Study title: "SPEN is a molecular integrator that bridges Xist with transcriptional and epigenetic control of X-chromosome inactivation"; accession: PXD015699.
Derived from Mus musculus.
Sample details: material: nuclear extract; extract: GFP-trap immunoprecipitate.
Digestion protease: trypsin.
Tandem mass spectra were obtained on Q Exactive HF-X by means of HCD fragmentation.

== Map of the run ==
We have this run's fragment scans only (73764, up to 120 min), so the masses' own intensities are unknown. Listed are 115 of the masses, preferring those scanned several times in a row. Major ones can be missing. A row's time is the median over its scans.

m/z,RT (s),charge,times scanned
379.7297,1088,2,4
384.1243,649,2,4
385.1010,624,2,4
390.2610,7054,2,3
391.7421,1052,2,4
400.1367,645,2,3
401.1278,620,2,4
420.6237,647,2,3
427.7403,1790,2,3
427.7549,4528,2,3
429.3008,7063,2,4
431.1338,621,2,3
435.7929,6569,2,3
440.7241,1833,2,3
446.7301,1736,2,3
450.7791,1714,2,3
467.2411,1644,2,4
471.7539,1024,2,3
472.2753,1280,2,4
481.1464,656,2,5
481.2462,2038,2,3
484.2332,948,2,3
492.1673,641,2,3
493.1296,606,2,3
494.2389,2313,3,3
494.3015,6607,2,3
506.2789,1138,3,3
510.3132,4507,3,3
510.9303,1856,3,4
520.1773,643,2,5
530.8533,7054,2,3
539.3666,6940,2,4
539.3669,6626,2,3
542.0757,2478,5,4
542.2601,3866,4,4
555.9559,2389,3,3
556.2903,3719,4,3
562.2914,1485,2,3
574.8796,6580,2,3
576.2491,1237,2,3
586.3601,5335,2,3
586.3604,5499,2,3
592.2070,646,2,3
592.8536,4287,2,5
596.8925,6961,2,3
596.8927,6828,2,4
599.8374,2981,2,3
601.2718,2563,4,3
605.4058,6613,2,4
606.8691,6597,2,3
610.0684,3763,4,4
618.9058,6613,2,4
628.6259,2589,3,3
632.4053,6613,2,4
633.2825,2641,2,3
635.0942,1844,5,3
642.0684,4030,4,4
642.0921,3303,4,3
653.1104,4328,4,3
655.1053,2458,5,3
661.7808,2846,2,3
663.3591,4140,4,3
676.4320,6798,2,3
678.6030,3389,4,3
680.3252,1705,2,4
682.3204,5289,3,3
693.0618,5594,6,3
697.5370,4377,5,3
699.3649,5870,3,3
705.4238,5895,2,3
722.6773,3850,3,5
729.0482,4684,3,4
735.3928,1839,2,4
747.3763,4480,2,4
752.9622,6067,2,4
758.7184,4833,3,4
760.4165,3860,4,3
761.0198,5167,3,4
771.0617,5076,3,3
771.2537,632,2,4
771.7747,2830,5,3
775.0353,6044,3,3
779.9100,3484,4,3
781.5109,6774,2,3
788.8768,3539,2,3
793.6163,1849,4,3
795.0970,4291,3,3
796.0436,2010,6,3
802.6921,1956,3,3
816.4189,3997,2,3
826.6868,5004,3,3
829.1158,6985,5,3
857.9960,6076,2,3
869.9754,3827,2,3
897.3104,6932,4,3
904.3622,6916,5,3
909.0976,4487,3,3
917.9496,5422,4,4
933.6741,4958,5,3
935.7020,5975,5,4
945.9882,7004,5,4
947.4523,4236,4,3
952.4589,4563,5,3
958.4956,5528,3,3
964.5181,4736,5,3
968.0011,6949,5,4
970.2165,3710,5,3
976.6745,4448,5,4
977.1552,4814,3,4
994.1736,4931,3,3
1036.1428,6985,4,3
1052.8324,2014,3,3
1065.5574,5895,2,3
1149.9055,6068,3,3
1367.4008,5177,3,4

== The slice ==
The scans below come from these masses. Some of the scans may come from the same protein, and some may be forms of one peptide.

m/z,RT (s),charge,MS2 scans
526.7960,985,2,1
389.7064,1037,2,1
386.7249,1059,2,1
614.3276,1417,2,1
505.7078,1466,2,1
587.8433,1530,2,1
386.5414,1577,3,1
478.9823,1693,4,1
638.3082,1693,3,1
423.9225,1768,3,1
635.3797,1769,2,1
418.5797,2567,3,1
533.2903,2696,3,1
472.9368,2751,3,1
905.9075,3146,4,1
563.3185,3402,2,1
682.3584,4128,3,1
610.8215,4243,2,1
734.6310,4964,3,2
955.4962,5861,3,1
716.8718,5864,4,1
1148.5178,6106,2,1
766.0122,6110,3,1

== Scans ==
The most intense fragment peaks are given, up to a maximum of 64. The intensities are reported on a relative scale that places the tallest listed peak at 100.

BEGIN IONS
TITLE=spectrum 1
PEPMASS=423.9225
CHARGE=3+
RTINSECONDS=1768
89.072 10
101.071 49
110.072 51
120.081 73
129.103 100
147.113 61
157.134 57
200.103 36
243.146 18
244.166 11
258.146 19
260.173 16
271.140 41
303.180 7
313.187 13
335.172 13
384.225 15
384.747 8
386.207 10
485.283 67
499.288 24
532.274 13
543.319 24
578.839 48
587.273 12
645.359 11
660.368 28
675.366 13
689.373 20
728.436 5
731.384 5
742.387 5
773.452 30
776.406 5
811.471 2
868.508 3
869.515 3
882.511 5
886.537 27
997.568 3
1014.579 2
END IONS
Proposed peptides:
1) IAAQLLKQEQK (secure)
Protein: Leucine-rich repeat and calponin homology domain-containing protein 2 (Lrch2, Q3UMG5)
Assigned peaks:
129.103 y1-H2O
147.113 y1
157.134 a2
101.071 immonium Q
578.839 y10++
271.140 AAQ internal
773.452 y6
660.368 y5
886.537 y7
499.288 y8-NH3++
543.319 y9++
258.146 y2-NH3
384.225 b4
313.187 AQL internal
532.274 y4
386.207 y3-H2O
869.515 y7-NH3
997.568 y8-NH3

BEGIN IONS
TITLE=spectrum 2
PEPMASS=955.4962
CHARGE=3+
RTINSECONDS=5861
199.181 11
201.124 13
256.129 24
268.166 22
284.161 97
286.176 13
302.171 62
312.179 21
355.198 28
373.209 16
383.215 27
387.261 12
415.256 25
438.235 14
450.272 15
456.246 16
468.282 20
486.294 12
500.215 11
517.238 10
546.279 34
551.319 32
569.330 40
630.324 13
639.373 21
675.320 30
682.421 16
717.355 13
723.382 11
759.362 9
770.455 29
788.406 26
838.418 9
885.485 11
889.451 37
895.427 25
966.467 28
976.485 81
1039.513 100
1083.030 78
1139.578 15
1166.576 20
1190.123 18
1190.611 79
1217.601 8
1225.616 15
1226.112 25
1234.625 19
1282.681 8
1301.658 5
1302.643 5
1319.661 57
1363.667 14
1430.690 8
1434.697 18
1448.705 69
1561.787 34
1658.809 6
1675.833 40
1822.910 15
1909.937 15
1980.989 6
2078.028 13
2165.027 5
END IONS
Proposed peptides:
1) TSIIATISPASFNLEETLSTLEYAHR (secure)
Protein: Kinesin-like protein KIF11 (Kif11, Q6P9P6)
Assigned peaks:
1039.513 y18++
284.161 b3-H2O
976.485 y8
1190.611 y10
1083.030 y19++
1448.705 y12
302.171 b3
1319.661 y11
569.330 b6-H2O
1675.833 y14
889.451 y7
546.279 y4
1561.787 y13
675.320 y5
383.215 y3
788.406 y6
1226.112 y22++ isotope
415.256 b4
256.129 SPA internal
268.166 IAT-H2O internal
312.179 y2
468.282 b5-H2O
373.209 ATIS internal
682.421 b7-H2O
1822.910 y15
1139.578 y20++
1909.937 y16
1225.616 y22++
201.124 SI internal
2078.028 y18
630.324 PASFNL internal
286.176 IAT internal
387.261 a4
486.294 b5
517.238 PASFN internal
838.418 y14++
1430.690 y12-H2O
1658.809 y14-NH3
1301.658 y11-H2O
1302.643 y11-NH3

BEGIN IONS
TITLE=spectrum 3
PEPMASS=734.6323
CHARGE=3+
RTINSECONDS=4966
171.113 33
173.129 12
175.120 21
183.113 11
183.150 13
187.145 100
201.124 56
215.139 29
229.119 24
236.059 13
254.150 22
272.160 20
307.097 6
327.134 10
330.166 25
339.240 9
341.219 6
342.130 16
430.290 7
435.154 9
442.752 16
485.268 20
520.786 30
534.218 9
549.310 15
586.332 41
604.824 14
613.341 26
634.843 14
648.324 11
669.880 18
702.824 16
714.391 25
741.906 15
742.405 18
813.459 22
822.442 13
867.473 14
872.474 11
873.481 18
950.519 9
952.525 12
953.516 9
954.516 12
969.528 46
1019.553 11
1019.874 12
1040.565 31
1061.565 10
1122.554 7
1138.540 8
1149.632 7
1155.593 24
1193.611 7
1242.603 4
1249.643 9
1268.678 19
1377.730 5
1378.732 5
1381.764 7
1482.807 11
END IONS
Proposed peptides: no confident match

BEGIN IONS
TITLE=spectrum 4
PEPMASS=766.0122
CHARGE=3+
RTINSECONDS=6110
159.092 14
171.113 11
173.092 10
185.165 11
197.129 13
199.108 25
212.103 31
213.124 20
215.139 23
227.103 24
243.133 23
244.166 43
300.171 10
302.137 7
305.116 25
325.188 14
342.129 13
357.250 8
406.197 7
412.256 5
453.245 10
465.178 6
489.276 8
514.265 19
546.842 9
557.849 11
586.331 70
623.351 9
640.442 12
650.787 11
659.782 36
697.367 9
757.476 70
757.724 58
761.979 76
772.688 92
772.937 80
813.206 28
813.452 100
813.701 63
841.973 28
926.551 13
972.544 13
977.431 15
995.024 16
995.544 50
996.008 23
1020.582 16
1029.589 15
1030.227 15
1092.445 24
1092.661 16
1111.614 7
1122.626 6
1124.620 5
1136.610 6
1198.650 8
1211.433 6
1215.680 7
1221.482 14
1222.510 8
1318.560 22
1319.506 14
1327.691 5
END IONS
Proposed peptides:
1) LWYDMLGVPEDGSGFDYGFK (probable)
Protein: Transcription initiation factor TFIID subunit 1 (Taf1, Q80UV9)
Assigned peaks:
659.782 y12++
1092.445 y10
1318.560 y12
514.265 y4
977.431 y9
1221.482 y11
159.092 immonium W
650.787 y12-H2O++
300.171 b2

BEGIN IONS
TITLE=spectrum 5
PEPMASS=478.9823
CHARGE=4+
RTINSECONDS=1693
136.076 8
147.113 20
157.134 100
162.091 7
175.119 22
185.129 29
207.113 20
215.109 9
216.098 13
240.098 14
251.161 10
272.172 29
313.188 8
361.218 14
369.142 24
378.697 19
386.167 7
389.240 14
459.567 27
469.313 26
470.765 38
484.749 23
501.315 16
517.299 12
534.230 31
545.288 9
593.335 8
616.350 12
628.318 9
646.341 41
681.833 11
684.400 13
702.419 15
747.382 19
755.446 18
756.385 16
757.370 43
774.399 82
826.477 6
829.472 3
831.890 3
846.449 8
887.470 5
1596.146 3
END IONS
Proposed peptides:
1) FSQSTGDTDKVMDTKPR (secure)
Protein: Transcription initiation factor TFIID subunit 1 (Taf1, Q80UV9)
Assigned peaks:
534.230 b10++
272.172 y2
175.119 y1
207.113 a2
747.382 y6
501.315 y4
616.350 y5
681.833 y12++
251.161 y4++
545.288 y9++
846.449 y7
Likely also present: QAIINAAASQPPKK/3 at m/z 479.61, with y1 147.113, b3 313.188, y4 469.313, y6 684.400, y8 826.477

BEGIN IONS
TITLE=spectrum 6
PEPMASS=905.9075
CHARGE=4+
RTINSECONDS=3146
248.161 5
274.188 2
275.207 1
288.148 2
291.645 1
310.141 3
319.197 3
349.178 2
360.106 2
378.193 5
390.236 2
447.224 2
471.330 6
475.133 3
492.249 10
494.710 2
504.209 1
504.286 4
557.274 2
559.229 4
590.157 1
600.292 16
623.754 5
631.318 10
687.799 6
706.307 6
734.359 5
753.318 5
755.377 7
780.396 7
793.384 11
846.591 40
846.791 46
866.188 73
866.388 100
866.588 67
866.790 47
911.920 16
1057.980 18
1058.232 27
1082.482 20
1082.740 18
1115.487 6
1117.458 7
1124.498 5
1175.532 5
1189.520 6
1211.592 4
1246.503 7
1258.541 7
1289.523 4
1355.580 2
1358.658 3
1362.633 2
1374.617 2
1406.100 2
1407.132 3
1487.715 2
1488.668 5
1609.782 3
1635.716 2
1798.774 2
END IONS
Proposed peptides:
1) RMPSQPLTDSMEDFYPNKNHGPDSGIGSDNGEK (probable)
Protein: Leucine-rich repeat and calponin homology domain-containing protein 2 (Lrch2, Q3UMG5)
Assigned peaks:
1057.980 y20-H2O++
600.292 b5
911.920 y18++
1115.487 y21-H2O++
706.307 y7
1488.668 b13
1175.532 y12
1124.498 y21++
1289.523 y24-NH3++
349.178 b6++
1355.580 y25++
447.224 y4
1635.716 b14
1406.100 y26++
288.148 b2
557.274 b10++
1798.774 b15
291.645 b5-H2O++

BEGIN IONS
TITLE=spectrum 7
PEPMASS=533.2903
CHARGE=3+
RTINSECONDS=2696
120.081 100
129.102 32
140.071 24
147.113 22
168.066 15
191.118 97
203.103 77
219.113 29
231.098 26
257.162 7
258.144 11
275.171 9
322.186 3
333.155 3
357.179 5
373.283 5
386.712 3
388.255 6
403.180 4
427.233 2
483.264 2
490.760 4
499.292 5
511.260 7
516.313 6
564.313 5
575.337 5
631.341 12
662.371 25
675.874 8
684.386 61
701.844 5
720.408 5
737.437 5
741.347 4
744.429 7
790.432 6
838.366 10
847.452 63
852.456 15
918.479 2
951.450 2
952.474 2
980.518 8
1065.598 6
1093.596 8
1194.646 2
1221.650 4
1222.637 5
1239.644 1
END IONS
Proposed peptides:
1) TEPREQLLDQLQK (secure)
Protein: Kinesin-like protein KIF11 (Kif11, Q6P9P6)
Assigned peaks:
203.103 a2
684.386 y11++
129.102 y1-H2O
231.098 b2
147.113 y1
631.341 y5
258.144 y2-NH3
275.171 y2
675.874 y11-NH3++
511.260 PREQ internal
257.162 y2-H2O
744.429 y6
516.313 y4
388.255 y3
357.179 LDQ internal
499.292 y4-NH3
741.347 b6

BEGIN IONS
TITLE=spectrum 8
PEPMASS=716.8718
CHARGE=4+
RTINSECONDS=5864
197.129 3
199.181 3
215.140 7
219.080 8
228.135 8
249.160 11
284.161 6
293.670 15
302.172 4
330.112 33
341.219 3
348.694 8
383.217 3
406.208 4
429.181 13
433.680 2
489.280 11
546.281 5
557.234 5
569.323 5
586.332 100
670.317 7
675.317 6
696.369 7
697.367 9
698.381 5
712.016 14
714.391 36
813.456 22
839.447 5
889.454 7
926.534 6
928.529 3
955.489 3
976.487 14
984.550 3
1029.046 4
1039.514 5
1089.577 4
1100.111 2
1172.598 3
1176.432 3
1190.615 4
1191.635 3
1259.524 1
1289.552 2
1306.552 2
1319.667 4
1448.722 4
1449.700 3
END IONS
Same neutral mass as scan 2, in a different charge state and at about the same time. Shared peaks include scan 2's y4, y5, y7, y8, y10, y11, y12 and y18++.
Proposed peptides:
1) TSIIATISPASFNLEETLSTLEYAHR (probable)
Protein: Kinesin-like protein KIF11 (Kif11, Q6P9P6)
Assigned peaks:
976.487 y8
889.454 y7
675.317 y5
284.161 b3-H2O
546.281 y4
1039.514 y18++
569.323 b6-H2O
1190.615 y10
1319.667 y11
1089.577 y9
1448.722 y12
302.172 b3
1172.598 y10-H2O
383.217 y3

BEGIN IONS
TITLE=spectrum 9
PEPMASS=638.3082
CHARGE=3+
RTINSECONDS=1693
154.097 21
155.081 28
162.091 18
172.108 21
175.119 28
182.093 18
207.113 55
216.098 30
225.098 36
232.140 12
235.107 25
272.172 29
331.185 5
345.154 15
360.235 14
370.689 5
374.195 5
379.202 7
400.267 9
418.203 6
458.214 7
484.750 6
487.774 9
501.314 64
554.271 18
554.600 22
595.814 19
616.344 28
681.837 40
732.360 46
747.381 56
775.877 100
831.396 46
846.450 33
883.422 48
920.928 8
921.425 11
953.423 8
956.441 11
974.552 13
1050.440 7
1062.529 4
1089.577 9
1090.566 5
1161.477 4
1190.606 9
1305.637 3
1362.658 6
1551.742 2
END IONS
The same neutral mass as scan 5, in a different charge state and at about the same time. The peaks in common include that scan's y1, y2, y4, y5, y6, y7 and y12++.
Proposed peptides:
1) FSQSTGDTDKVMDTKPR (secure)
Protein: Transcription initiation factor TFIID subunit 1 (Taf1, Q80UV9)
Assigned peaks:
775.877 y14++
501.314 y4
747.381 y6
207.113 a2
883.422 y16++
732.360 y13++
831.396 y15-NH3++
681.837 y12++
846.450 y7
216.098 SQ internal
272.172 y2
616.344 y5
175.119 y1
235.107 b2
595.814 y10++
345.154 b3-H2O
974.552 y8
400.267 y3
487.774 y8++
1089.577 y9
1050.440 b10-NH3
1362.658 y12
374.195 y6++
1305.637 y11

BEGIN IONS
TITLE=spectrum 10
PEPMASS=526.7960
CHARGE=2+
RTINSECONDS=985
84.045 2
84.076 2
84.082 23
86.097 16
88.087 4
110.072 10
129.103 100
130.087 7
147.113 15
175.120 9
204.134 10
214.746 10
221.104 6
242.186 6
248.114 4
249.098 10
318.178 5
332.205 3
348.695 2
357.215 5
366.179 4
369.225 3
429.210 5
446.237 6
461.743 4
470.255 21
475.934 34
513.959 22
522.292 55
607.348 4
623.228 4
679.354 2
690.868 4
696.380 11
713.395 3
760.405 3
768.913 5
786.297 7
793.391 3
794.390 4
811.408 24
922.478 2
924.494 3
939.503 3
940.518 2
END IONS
Proposed peptides:
1) IKDHLQNGK (secure)
Protein: Nucleolar RNA helicase 2 (Ddx21, Q9JIK5)
Assigned peaks:
129.103 y1-H2O
811.408 y7
84.082 immonium K-NH3
470.255 y8++
86.097 immonium L/I
147.113 y1
696.380 y6
110.072 immonium H
204.134 y2
130.087 y1-NH3
446.237 y4
242.186 b2
318.178 y3
357.215 b3
429.210 y4-NH3
461.743 y8-NH3++
366.179 DHL internal
939.503 y8
793.391 y7-H2O
348.695 y6++
679.354 y6-NH3
922.478 y8-NH3
84.045 immonium Q-NH3

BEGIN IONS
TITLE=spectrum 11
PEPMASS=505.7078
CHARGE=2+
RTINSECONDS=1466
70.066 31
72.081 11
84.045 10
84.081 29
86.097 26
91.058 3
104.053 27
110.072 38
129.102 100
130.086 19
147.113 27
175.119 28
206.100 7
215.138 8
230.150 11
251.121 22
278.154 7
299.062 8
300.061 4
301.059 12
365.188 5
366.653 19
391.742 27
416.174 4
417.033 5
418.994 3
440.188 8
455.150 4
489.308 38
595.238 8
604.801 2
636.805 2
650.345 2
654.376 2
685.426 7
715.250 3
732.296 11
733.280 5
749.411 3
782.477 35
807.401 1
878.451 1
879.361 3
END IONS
Proposed peptides:
1) MFHDDSMK (secure)
Protein: Chromatin assembly factor 1 subunit B (Chaf1b, Q9D0N7)
Assigned peaks:
129.102 y1-H2O
110.072 immonium H
84.081 immonium K-NH3
147.113 y1
104.053 immonium M
251.121 a2
130.086 y1-NH3
366.653 y6++
732.296 y6
595.238 y5
440.188 y7++
278.154 y2
365.188 y3
416.174 b3
455.150 HDDS internal
879.361 y7
715.250 b6-H2O

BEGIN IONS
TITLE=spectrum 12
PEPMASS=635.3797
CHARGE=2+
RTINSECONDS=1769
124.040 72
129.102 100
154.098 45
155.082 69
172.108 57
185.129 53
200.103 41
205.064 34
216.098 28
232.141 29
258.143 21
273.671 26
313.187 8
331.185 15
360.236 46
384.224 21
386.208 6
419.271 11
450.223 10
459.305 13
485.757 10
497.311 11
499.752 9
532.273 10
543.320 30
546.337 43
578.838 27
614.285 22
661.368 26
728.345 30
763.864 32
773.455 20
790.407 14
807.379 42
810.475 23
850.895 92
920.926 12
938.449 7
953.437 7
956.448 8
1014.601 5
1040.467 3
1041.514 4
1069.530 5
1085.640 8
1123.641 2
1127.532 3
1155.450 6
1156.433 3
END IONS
The same neutral mass as scan 1, at another charge and at about the same time. Shared peaks include scan 1's b4, y4, y6, y9++ and y10++.
Proposed peptides:
1) IAAQLLKQEQK (secure)
Protein: Leucine-rich repeat and calponin homology domain-containing protein 2 (Lrch2, Q3UMG5)
Assigned peaks:
129.102 y1-H2O
185.129 b2
543.320 y9++
578.838 y10++
258.143 y2-NH3
384.224 b4
773.455 y6
497.311 b5
532.273 y4
1085.640 y9
386.208 y3-H2O
1014.601 y8
1123.641 b10

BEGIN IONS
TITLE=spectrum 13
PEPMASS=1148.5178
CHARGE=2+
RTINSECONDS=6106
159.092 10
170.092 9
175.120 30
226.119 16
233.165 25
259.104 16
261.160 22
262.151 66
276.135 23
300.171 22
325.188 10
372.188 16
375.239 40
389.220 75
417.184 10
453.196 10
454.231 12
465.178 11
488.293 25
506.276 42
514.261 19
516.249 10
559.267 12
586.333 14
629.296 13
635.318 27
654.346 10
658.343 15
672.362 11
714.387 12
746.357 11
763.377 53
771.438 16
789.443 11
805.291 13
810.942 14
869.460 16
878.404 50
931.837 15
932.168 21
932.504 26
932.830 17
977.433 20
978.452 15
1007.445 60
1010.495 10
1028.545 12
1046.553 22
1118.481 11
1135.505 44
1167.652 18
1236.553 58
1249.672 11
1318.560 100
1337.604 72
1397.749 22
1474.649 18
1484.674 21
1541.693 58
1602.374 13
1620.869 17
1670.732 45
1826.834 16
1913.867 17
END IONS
The same neutral mass as scan 4, in a different charge state and at about the same time. The peaks in common include scan 4's b2, y4, y9 and y12.
Proposed peptides:
1) LWYDMLGVPEDGSGFDYGFK (probable)
Protein: Transcription initiation factor TFIID subunit 1 (Taf1, Q80UV9)
Assigned peaks:
1318.560 y12
300.171 b2
977.433 y9
514.261 y4
1474.649 y14
629.296 y5
159.092 immonium W
Likely also present: LFQVSTLDAALSGNLSGVEGFTTQEDQEMLSR/3 at m/z 1148.56, with y1 175.120, b2 261.160, y2 262.151, b3 389.220, y4 506.276, y5 635.318, y6 763.377, y7 878.404, y8 1007.445, b10 1046.553, y9 1135.505, y10 1236.553, y11 1337.604, y12 1484.674, y13 1541.693, y14 1670.732, y16 1826.834, y17 1913.867

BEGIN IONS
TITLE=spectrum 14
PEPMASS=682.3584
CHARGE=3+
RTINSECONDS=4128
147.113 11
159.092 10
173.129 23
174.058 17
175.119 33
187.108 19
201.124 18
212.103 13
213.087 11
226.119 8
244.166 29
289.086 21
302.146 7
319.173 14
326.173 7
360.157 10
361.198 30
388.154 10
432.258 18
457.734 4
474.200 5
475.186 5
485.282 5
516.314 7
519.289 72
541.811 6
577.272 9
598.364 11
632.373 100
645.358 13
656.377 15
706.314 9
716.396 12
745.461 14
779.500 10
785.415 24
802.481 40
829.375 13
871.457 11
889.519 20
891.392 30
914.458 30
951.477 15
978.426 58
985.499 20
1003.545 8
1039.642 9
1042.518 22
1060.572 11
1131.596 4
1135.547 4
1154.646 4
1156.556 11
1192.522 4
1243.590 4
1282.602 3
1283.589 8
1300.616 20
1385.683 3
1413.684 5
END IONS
Proposed peptides:
1) SLDRALEEAGNSGILSLSGR (secure)
Protein: Leucine-rich repeat and calponin homology domain-containing protein 2 (Lrch2, Q3UMG5)
Assigned peaks:
632.373 y6
519.289 y5
802.481 y8
175.119 y1
914.458 b8
785.415 b7
173.129 a2
1042.518 b10
889.519 y9
985.499 b9
1300.616 b13
432.258 y4
201.124 b2
656.377 b6
319.173 y3
745.461 y7
1060.572 y11
1156.556 b11
1283.589 b13-NH3
1003.545 y10
302.146 y3-NH3
1413.684 b14
457.734 b8++
1243.590 b12
1282.602 b13-H2O

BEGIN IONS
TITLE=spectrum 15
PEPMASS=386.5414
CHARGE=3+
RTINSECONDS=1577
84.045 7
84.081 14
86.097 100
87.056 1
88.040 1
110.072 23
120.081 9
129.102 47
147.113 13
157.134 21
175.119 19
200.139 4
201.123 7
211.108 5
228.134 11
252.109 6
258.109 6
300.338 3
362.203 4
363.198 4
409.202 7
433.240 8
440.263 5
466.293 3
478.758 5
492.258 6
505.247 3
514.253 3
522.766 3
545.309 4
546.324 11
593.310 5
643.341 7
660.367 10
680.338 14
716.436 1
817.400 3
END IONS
Proposed peptides:
1) ILNHSTSVMR (secure)
Protein: Leucine-rich repeat and calponin homology domain-containing protein 2 (Lrch2, Q3UMG5)
Assigned peaks:
86.097 immonium L/I
110.072 immonium H
175.119 y1
680.338 y6
409.202 y7++
492.258 y4
252.109 NH internal
593.310 y5
522.766 y9++
514.253 y9-NH3++
817.400 y7
87.056 immonium N
Likely also present: LNLANTK/2 at m/z 387.23, with y1 147.113, b2 228.134, y3 362.203, y4 433.240, y5 546.324, y6 660.367

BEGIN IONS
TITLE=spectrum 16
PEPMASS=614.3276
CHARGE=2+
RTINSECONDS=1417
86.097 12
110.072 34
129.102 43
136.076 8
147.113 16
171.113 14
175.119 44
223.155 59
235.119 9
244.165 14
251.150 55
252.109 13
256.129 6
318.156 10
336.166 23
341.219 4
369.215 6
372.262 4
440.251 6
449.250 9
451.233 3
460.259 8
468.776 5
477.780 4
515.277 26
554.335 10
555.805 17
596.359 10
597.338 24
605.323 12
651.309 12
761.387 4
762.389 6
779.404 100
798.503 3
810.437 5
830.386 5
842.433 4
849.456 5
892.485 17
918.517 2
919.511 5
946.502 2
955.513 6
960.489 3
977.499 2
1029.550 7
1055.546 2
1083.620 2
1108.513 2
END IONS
Proposed peptides:
1) TPHIPYRESK (probable)
Protein: Kinesin-like protein KIF11 (Kif11, Q6P9P6)
Assigned peaks:
779.404 y6
223.155 HI-CO internal
251.150 HI internal
129.102 y1-H2O
110.072 immonium H
515.277 y8++
336.166 b3
892.485 y7
147.113 y1
171.113 a2
605.323 prec-H2O++
86.097 immonium L/I
318.156 b3-H2O
449.250 b4
235.119 PH internal
136.076 immonium Y
1029.550 y8
761.387 y6-H2O

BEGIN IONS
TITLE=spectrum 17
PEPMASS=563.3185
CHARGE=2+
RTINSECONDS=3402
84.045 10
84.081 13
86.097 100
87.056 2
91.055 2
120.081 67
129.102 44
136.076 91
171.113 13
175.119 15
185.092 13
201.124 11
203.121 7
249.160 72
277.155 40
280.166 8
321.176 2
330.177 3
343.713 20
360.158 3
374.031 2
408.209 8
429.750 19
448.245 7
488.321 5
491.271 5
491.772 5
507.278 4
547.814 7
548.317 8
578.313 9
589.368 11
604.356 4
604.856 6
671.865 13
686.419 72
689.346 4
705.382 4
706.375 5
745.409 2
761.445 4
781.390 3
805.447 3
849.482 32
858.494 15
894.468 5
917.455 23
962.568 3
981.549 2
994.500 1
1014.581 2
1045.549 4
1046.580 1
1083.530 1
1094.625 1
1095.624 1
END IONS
Proposed peptides:
1) YLYPTTLVR (secure)
Protein: Kinesin-like protein KIF11 (Kif11, Q6P9P6)
Assigned peaks:
86.097 immonium L/I
136.076 immonium Y
686.419 y6
249.160 a2
277.155 b2
849.482 y7
343.713 y6++
175.119 y1
589.368 y5
488.321 y4
962.568 y8

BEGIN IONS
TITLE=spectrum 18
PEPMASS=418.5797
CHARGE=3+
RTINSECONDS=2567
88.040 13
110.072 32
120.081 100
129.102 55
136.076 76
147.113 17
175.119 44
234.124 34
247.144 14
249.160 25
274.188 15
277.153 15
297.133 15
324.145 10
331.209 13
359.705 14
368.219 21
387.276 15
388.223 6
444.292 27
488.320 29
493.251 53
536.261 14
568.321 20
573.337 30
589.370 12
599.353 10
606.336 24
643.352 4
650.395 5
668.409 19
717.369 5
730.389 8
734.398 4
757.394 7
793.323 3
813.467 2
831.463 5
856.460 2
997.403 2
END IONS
Relative to scan 17, the neutral mass is about 128.09 Da heavier. Recurring here: that scan's y1, y4 and y5.
Proposed peptides:
1) KYLYPTTLVR (secure)
Protein: Kinesin-like protein KIF11 (Kif11, Q6P9P6)
Assigned peaks:
136.076 immonium Y
175.119 y1
488.320 y4
568.321 b4
668.409 y6-H2O
274.188 y2
387.276 y3
589.370 y5
388.223 b3-NH3
831.463 y7-H2O

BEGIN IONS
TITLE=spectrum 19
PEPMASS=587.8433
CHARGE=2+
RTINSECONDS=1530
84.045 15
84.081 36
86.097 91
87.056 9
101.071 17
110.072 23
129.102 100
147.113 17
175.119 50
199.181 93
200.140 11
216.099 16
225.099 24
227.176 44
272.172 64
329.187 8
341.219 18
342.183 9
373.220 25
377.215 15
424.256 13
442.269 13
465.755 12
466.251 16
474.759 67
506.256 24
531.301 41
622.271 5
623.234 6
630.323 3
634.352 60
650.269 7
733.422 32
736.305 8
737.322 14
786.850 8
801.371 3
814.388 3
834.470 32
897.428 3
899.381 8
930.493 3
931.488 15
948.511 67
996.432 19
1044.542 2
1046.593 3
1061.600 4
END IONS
Proposed peptides:
1) LLNTVKETTR (secure)
Protein: Kinesin-like protein KIF11 (Kif11, Q6P9P6)
Assigned peaks:
199.181 a2
86.097 immonium L/I
474.759 y8++
948.511 y8
634.352 y5
175.119 y1
227.176 b2
531.301 y9++
84.081 immonium K-NH3
834.470 y7
733.422 y6
506.256 y4
341.219 b3
466.251 y8-NH3++
216.099 NT internal
377.215 y3
84.045 immonium E-H2O
931.488 y8-NH3
442.269 b4
424.256 b4-H2O
465.755 y8-H2O++
87.056 immonium N
1061.600 y9
930.493 y8-H2O

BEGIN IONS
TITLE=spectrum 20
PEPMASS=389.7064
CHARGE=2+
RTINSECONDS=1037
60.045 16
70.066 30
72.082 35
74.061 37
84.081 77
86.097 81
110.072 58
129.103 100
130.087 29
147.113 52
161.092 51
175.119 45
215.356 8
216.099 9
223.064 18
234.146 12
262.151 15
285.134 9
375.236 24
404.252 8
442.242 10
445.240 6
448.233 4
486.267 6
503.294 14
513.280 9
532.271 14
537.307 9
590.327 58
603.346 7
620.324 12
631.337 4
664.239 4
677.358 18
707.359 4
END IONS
Proposed peptides:
1) TSSQLSR (secure)
Protein: Transcription initiation factor TFIID subunit 1 (Taf1, Q80UV9)
Assigned peaks:
86.097 immonium L/I
590.327 y5
161.092 a2
175.119 y1
74.061 a1
375.236 y3
677.358 y6
60.045 immonium S
262.151 y2
503.294 y4
486.267 y4-NH3

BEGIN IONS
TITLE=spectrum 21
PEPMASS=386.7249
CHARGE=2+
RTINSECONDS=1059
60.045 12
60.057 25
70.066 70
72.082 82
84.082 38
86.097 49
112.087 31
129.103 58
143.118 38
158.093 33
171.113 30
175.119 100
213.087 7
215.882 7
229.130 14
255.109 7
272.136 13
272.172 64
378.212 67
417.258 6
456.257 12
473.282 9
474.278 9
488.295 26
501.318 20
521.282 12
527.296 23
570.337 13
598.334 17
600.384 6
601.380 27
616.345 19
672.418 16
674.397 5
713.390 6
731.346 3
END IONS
Proposed peptides:
1) RDLAAAR (secure)
Protein: Kinesin-like protein KIF11 (Kif11, Q6P9P6)
Assigned peaks:
175.119 y1
378.212 prec-NH3++
86.097 immonium L/I
158.093 y1-NH3
112.087 immonium R-NH3
527.296 b5
501.318 y5
616.345 y6
598.334 b6
229.130 y2-NH3
272.136 b2
570.337 a6
456.257 b4
255.109 b2-NH3

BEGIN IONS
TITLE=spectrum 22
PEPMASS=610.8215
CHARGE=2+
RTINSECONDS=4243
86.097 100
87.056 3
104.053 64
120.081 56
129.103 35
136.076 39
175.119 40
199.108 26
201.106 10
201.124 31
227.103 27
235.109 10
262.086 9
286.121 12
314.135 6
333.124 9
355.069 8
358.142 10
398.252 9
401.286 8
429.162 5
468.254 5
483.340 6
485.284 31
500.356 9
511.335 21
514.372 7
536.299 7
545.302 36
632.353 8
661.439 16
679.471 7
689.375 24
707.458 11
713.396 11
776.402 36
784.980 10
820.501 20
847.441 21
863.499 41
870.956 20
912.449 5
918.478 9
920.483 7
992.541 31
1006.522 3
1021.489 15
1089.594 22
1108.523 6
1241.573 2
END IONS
Proposed peptides:
1) MPESDFLIIR (secure)
Protein: Transcription initiation factor TFIID subunit 1 (Taf1, Q80UV9)
Assigned peaks:
86.097 immonium L/I
104.053 immonium M
120.081 immonium F
863.499 y7
175.119 y1
545.302 y9++
992.541 y8
227.103 PE internal
199.108 PE-CO internal
1089.594 y9
661.439 y5
201.106 a2
358.142 b3
401.286 y3
514.372 y4
536.299 y9-H2O++
314.135 PES internal
429.162 PESD internal

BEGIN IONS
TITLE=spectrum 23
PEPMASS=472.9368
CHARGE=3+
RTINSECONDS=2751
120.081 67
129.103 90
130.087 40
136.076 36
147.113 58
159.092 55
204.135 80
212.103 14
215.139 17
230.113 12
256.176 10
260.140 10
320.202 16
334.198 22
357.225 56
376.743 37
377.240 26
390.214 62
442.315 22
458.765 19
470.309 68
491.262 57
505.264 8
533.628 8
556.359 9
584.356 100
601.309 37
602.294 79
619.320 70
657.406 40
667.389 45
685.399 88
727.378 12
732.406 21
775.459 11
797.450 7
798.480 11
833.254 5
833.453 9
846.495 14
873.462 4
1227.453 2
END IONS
Proposed peptides:
1) RVTLNTLQTWGK (secure)
Protein: Chromatin assembly factor 1 subunit B (Chaf1b, Q9D0N7)
Assigned peaks:
584.356 b5
129.103 y1-H2O
685.399 b6
204.135 y2
602.294 y5-NH3
619.320 y5
470.309 b4
390.214 y3
147.113 y1
491.262 y4
357.225 b3
159.092 immonium W
667.389 b6-H2O
130.087 y1-NH3
657.406 a6
601.309 y5-H2O
334.198 b6-H2O++
442.315 a4
732.406 y6
215.139 TL internal
212.103 QT-H2O internal
230.113 QT internal
798.480 b7
256.176 b2
833.453 y7
556.359 a5

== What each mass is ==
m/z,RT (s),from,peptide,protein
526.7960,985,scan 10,IKDHLQNGK,Ddx21
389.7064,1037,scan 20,TSSQLSR,Taf1
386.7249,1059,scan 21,RDLAAAR,Kif11
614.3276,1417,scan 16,TPHIPYRESK,Kif11
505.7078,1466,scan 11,MFHDDSMK,Chaf1b
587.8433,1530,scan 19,LLNTVKETTR,Kif11
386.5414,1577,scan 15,ILNHSTSVMR,Lrch2
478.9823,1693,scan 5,FSQSTGDTDKVMDTKPR,Taf1
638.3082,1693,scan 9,FSQSTGDTDKVMDTKPR,Taf1
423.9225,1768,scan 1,IAAQLLKQEQK,Lrch2
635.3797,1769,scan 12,IAAQLLKQEQK,Lrch2
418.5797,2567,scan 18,KYLYPTTLVR,Kif11
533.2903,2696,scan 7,TEPREQLLDQLQK,Kif11
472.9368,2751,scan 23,RVTLNTLQTWGK,Chaf1b
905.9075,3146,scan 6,RMPSQPLTDSMEDFYPNKNHGPDSGIGSDNGEK,Lrch2
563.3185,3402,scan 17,YLYPTTLVR,Kif11
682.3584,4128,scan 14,SLDRALEEAGNSGILSLSGR,Lrch2
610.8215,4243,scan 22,MPESDFLIIR,Taf1
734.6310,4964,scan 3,unlabelled,-
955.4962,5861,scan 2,TSIIATISPASFNLEETLSTLEYAHR,Kif11
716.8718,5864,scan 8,TSIIATISPASFNLEETLSTLEYAHR,Kif11
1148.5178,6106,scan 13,LWYDMLGVPEDGSGFDYGFK,Taf1
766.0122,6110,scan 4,LWYDMLGVPEDGSGFDYGFK,Taf1

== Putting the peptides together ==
- Scans 1, 6, 12, 14 and 15: 4 peptides of Leucine-rich repeat and calponin homology domain-containing protein 2 (Lrch2, Q3UMG5). These scans cover residues 87-106, 332-364, 484-494 and 497-506 of its 773 residues.
- Scans 2, 7, 8, 16, 17, 18, 19 and 21: 7 peptides of Kinesin-like protein KIF11 (Kif11, Q6P9P6). These scans cover residues 305-314, 329-354, 386-392, 498-507 and 930-952 of its 1052 residues.
- Scans 4, 5, 9, 13, 20 and 22: 4 peptides of Transcription initiation factor TFIID subunit 1 (Taf1, Q80UV9). These scans cover residues 342-358, 369-388, 778-787 and 1134-1140 of its 1891 residues.
- Scans 11 and 23: 2 peptides of Chromatin assembly factor 1 subunit B (Chaf1b, Q9D0N7). These scans cover residues 227-234 and 490-501 of its 572 residues.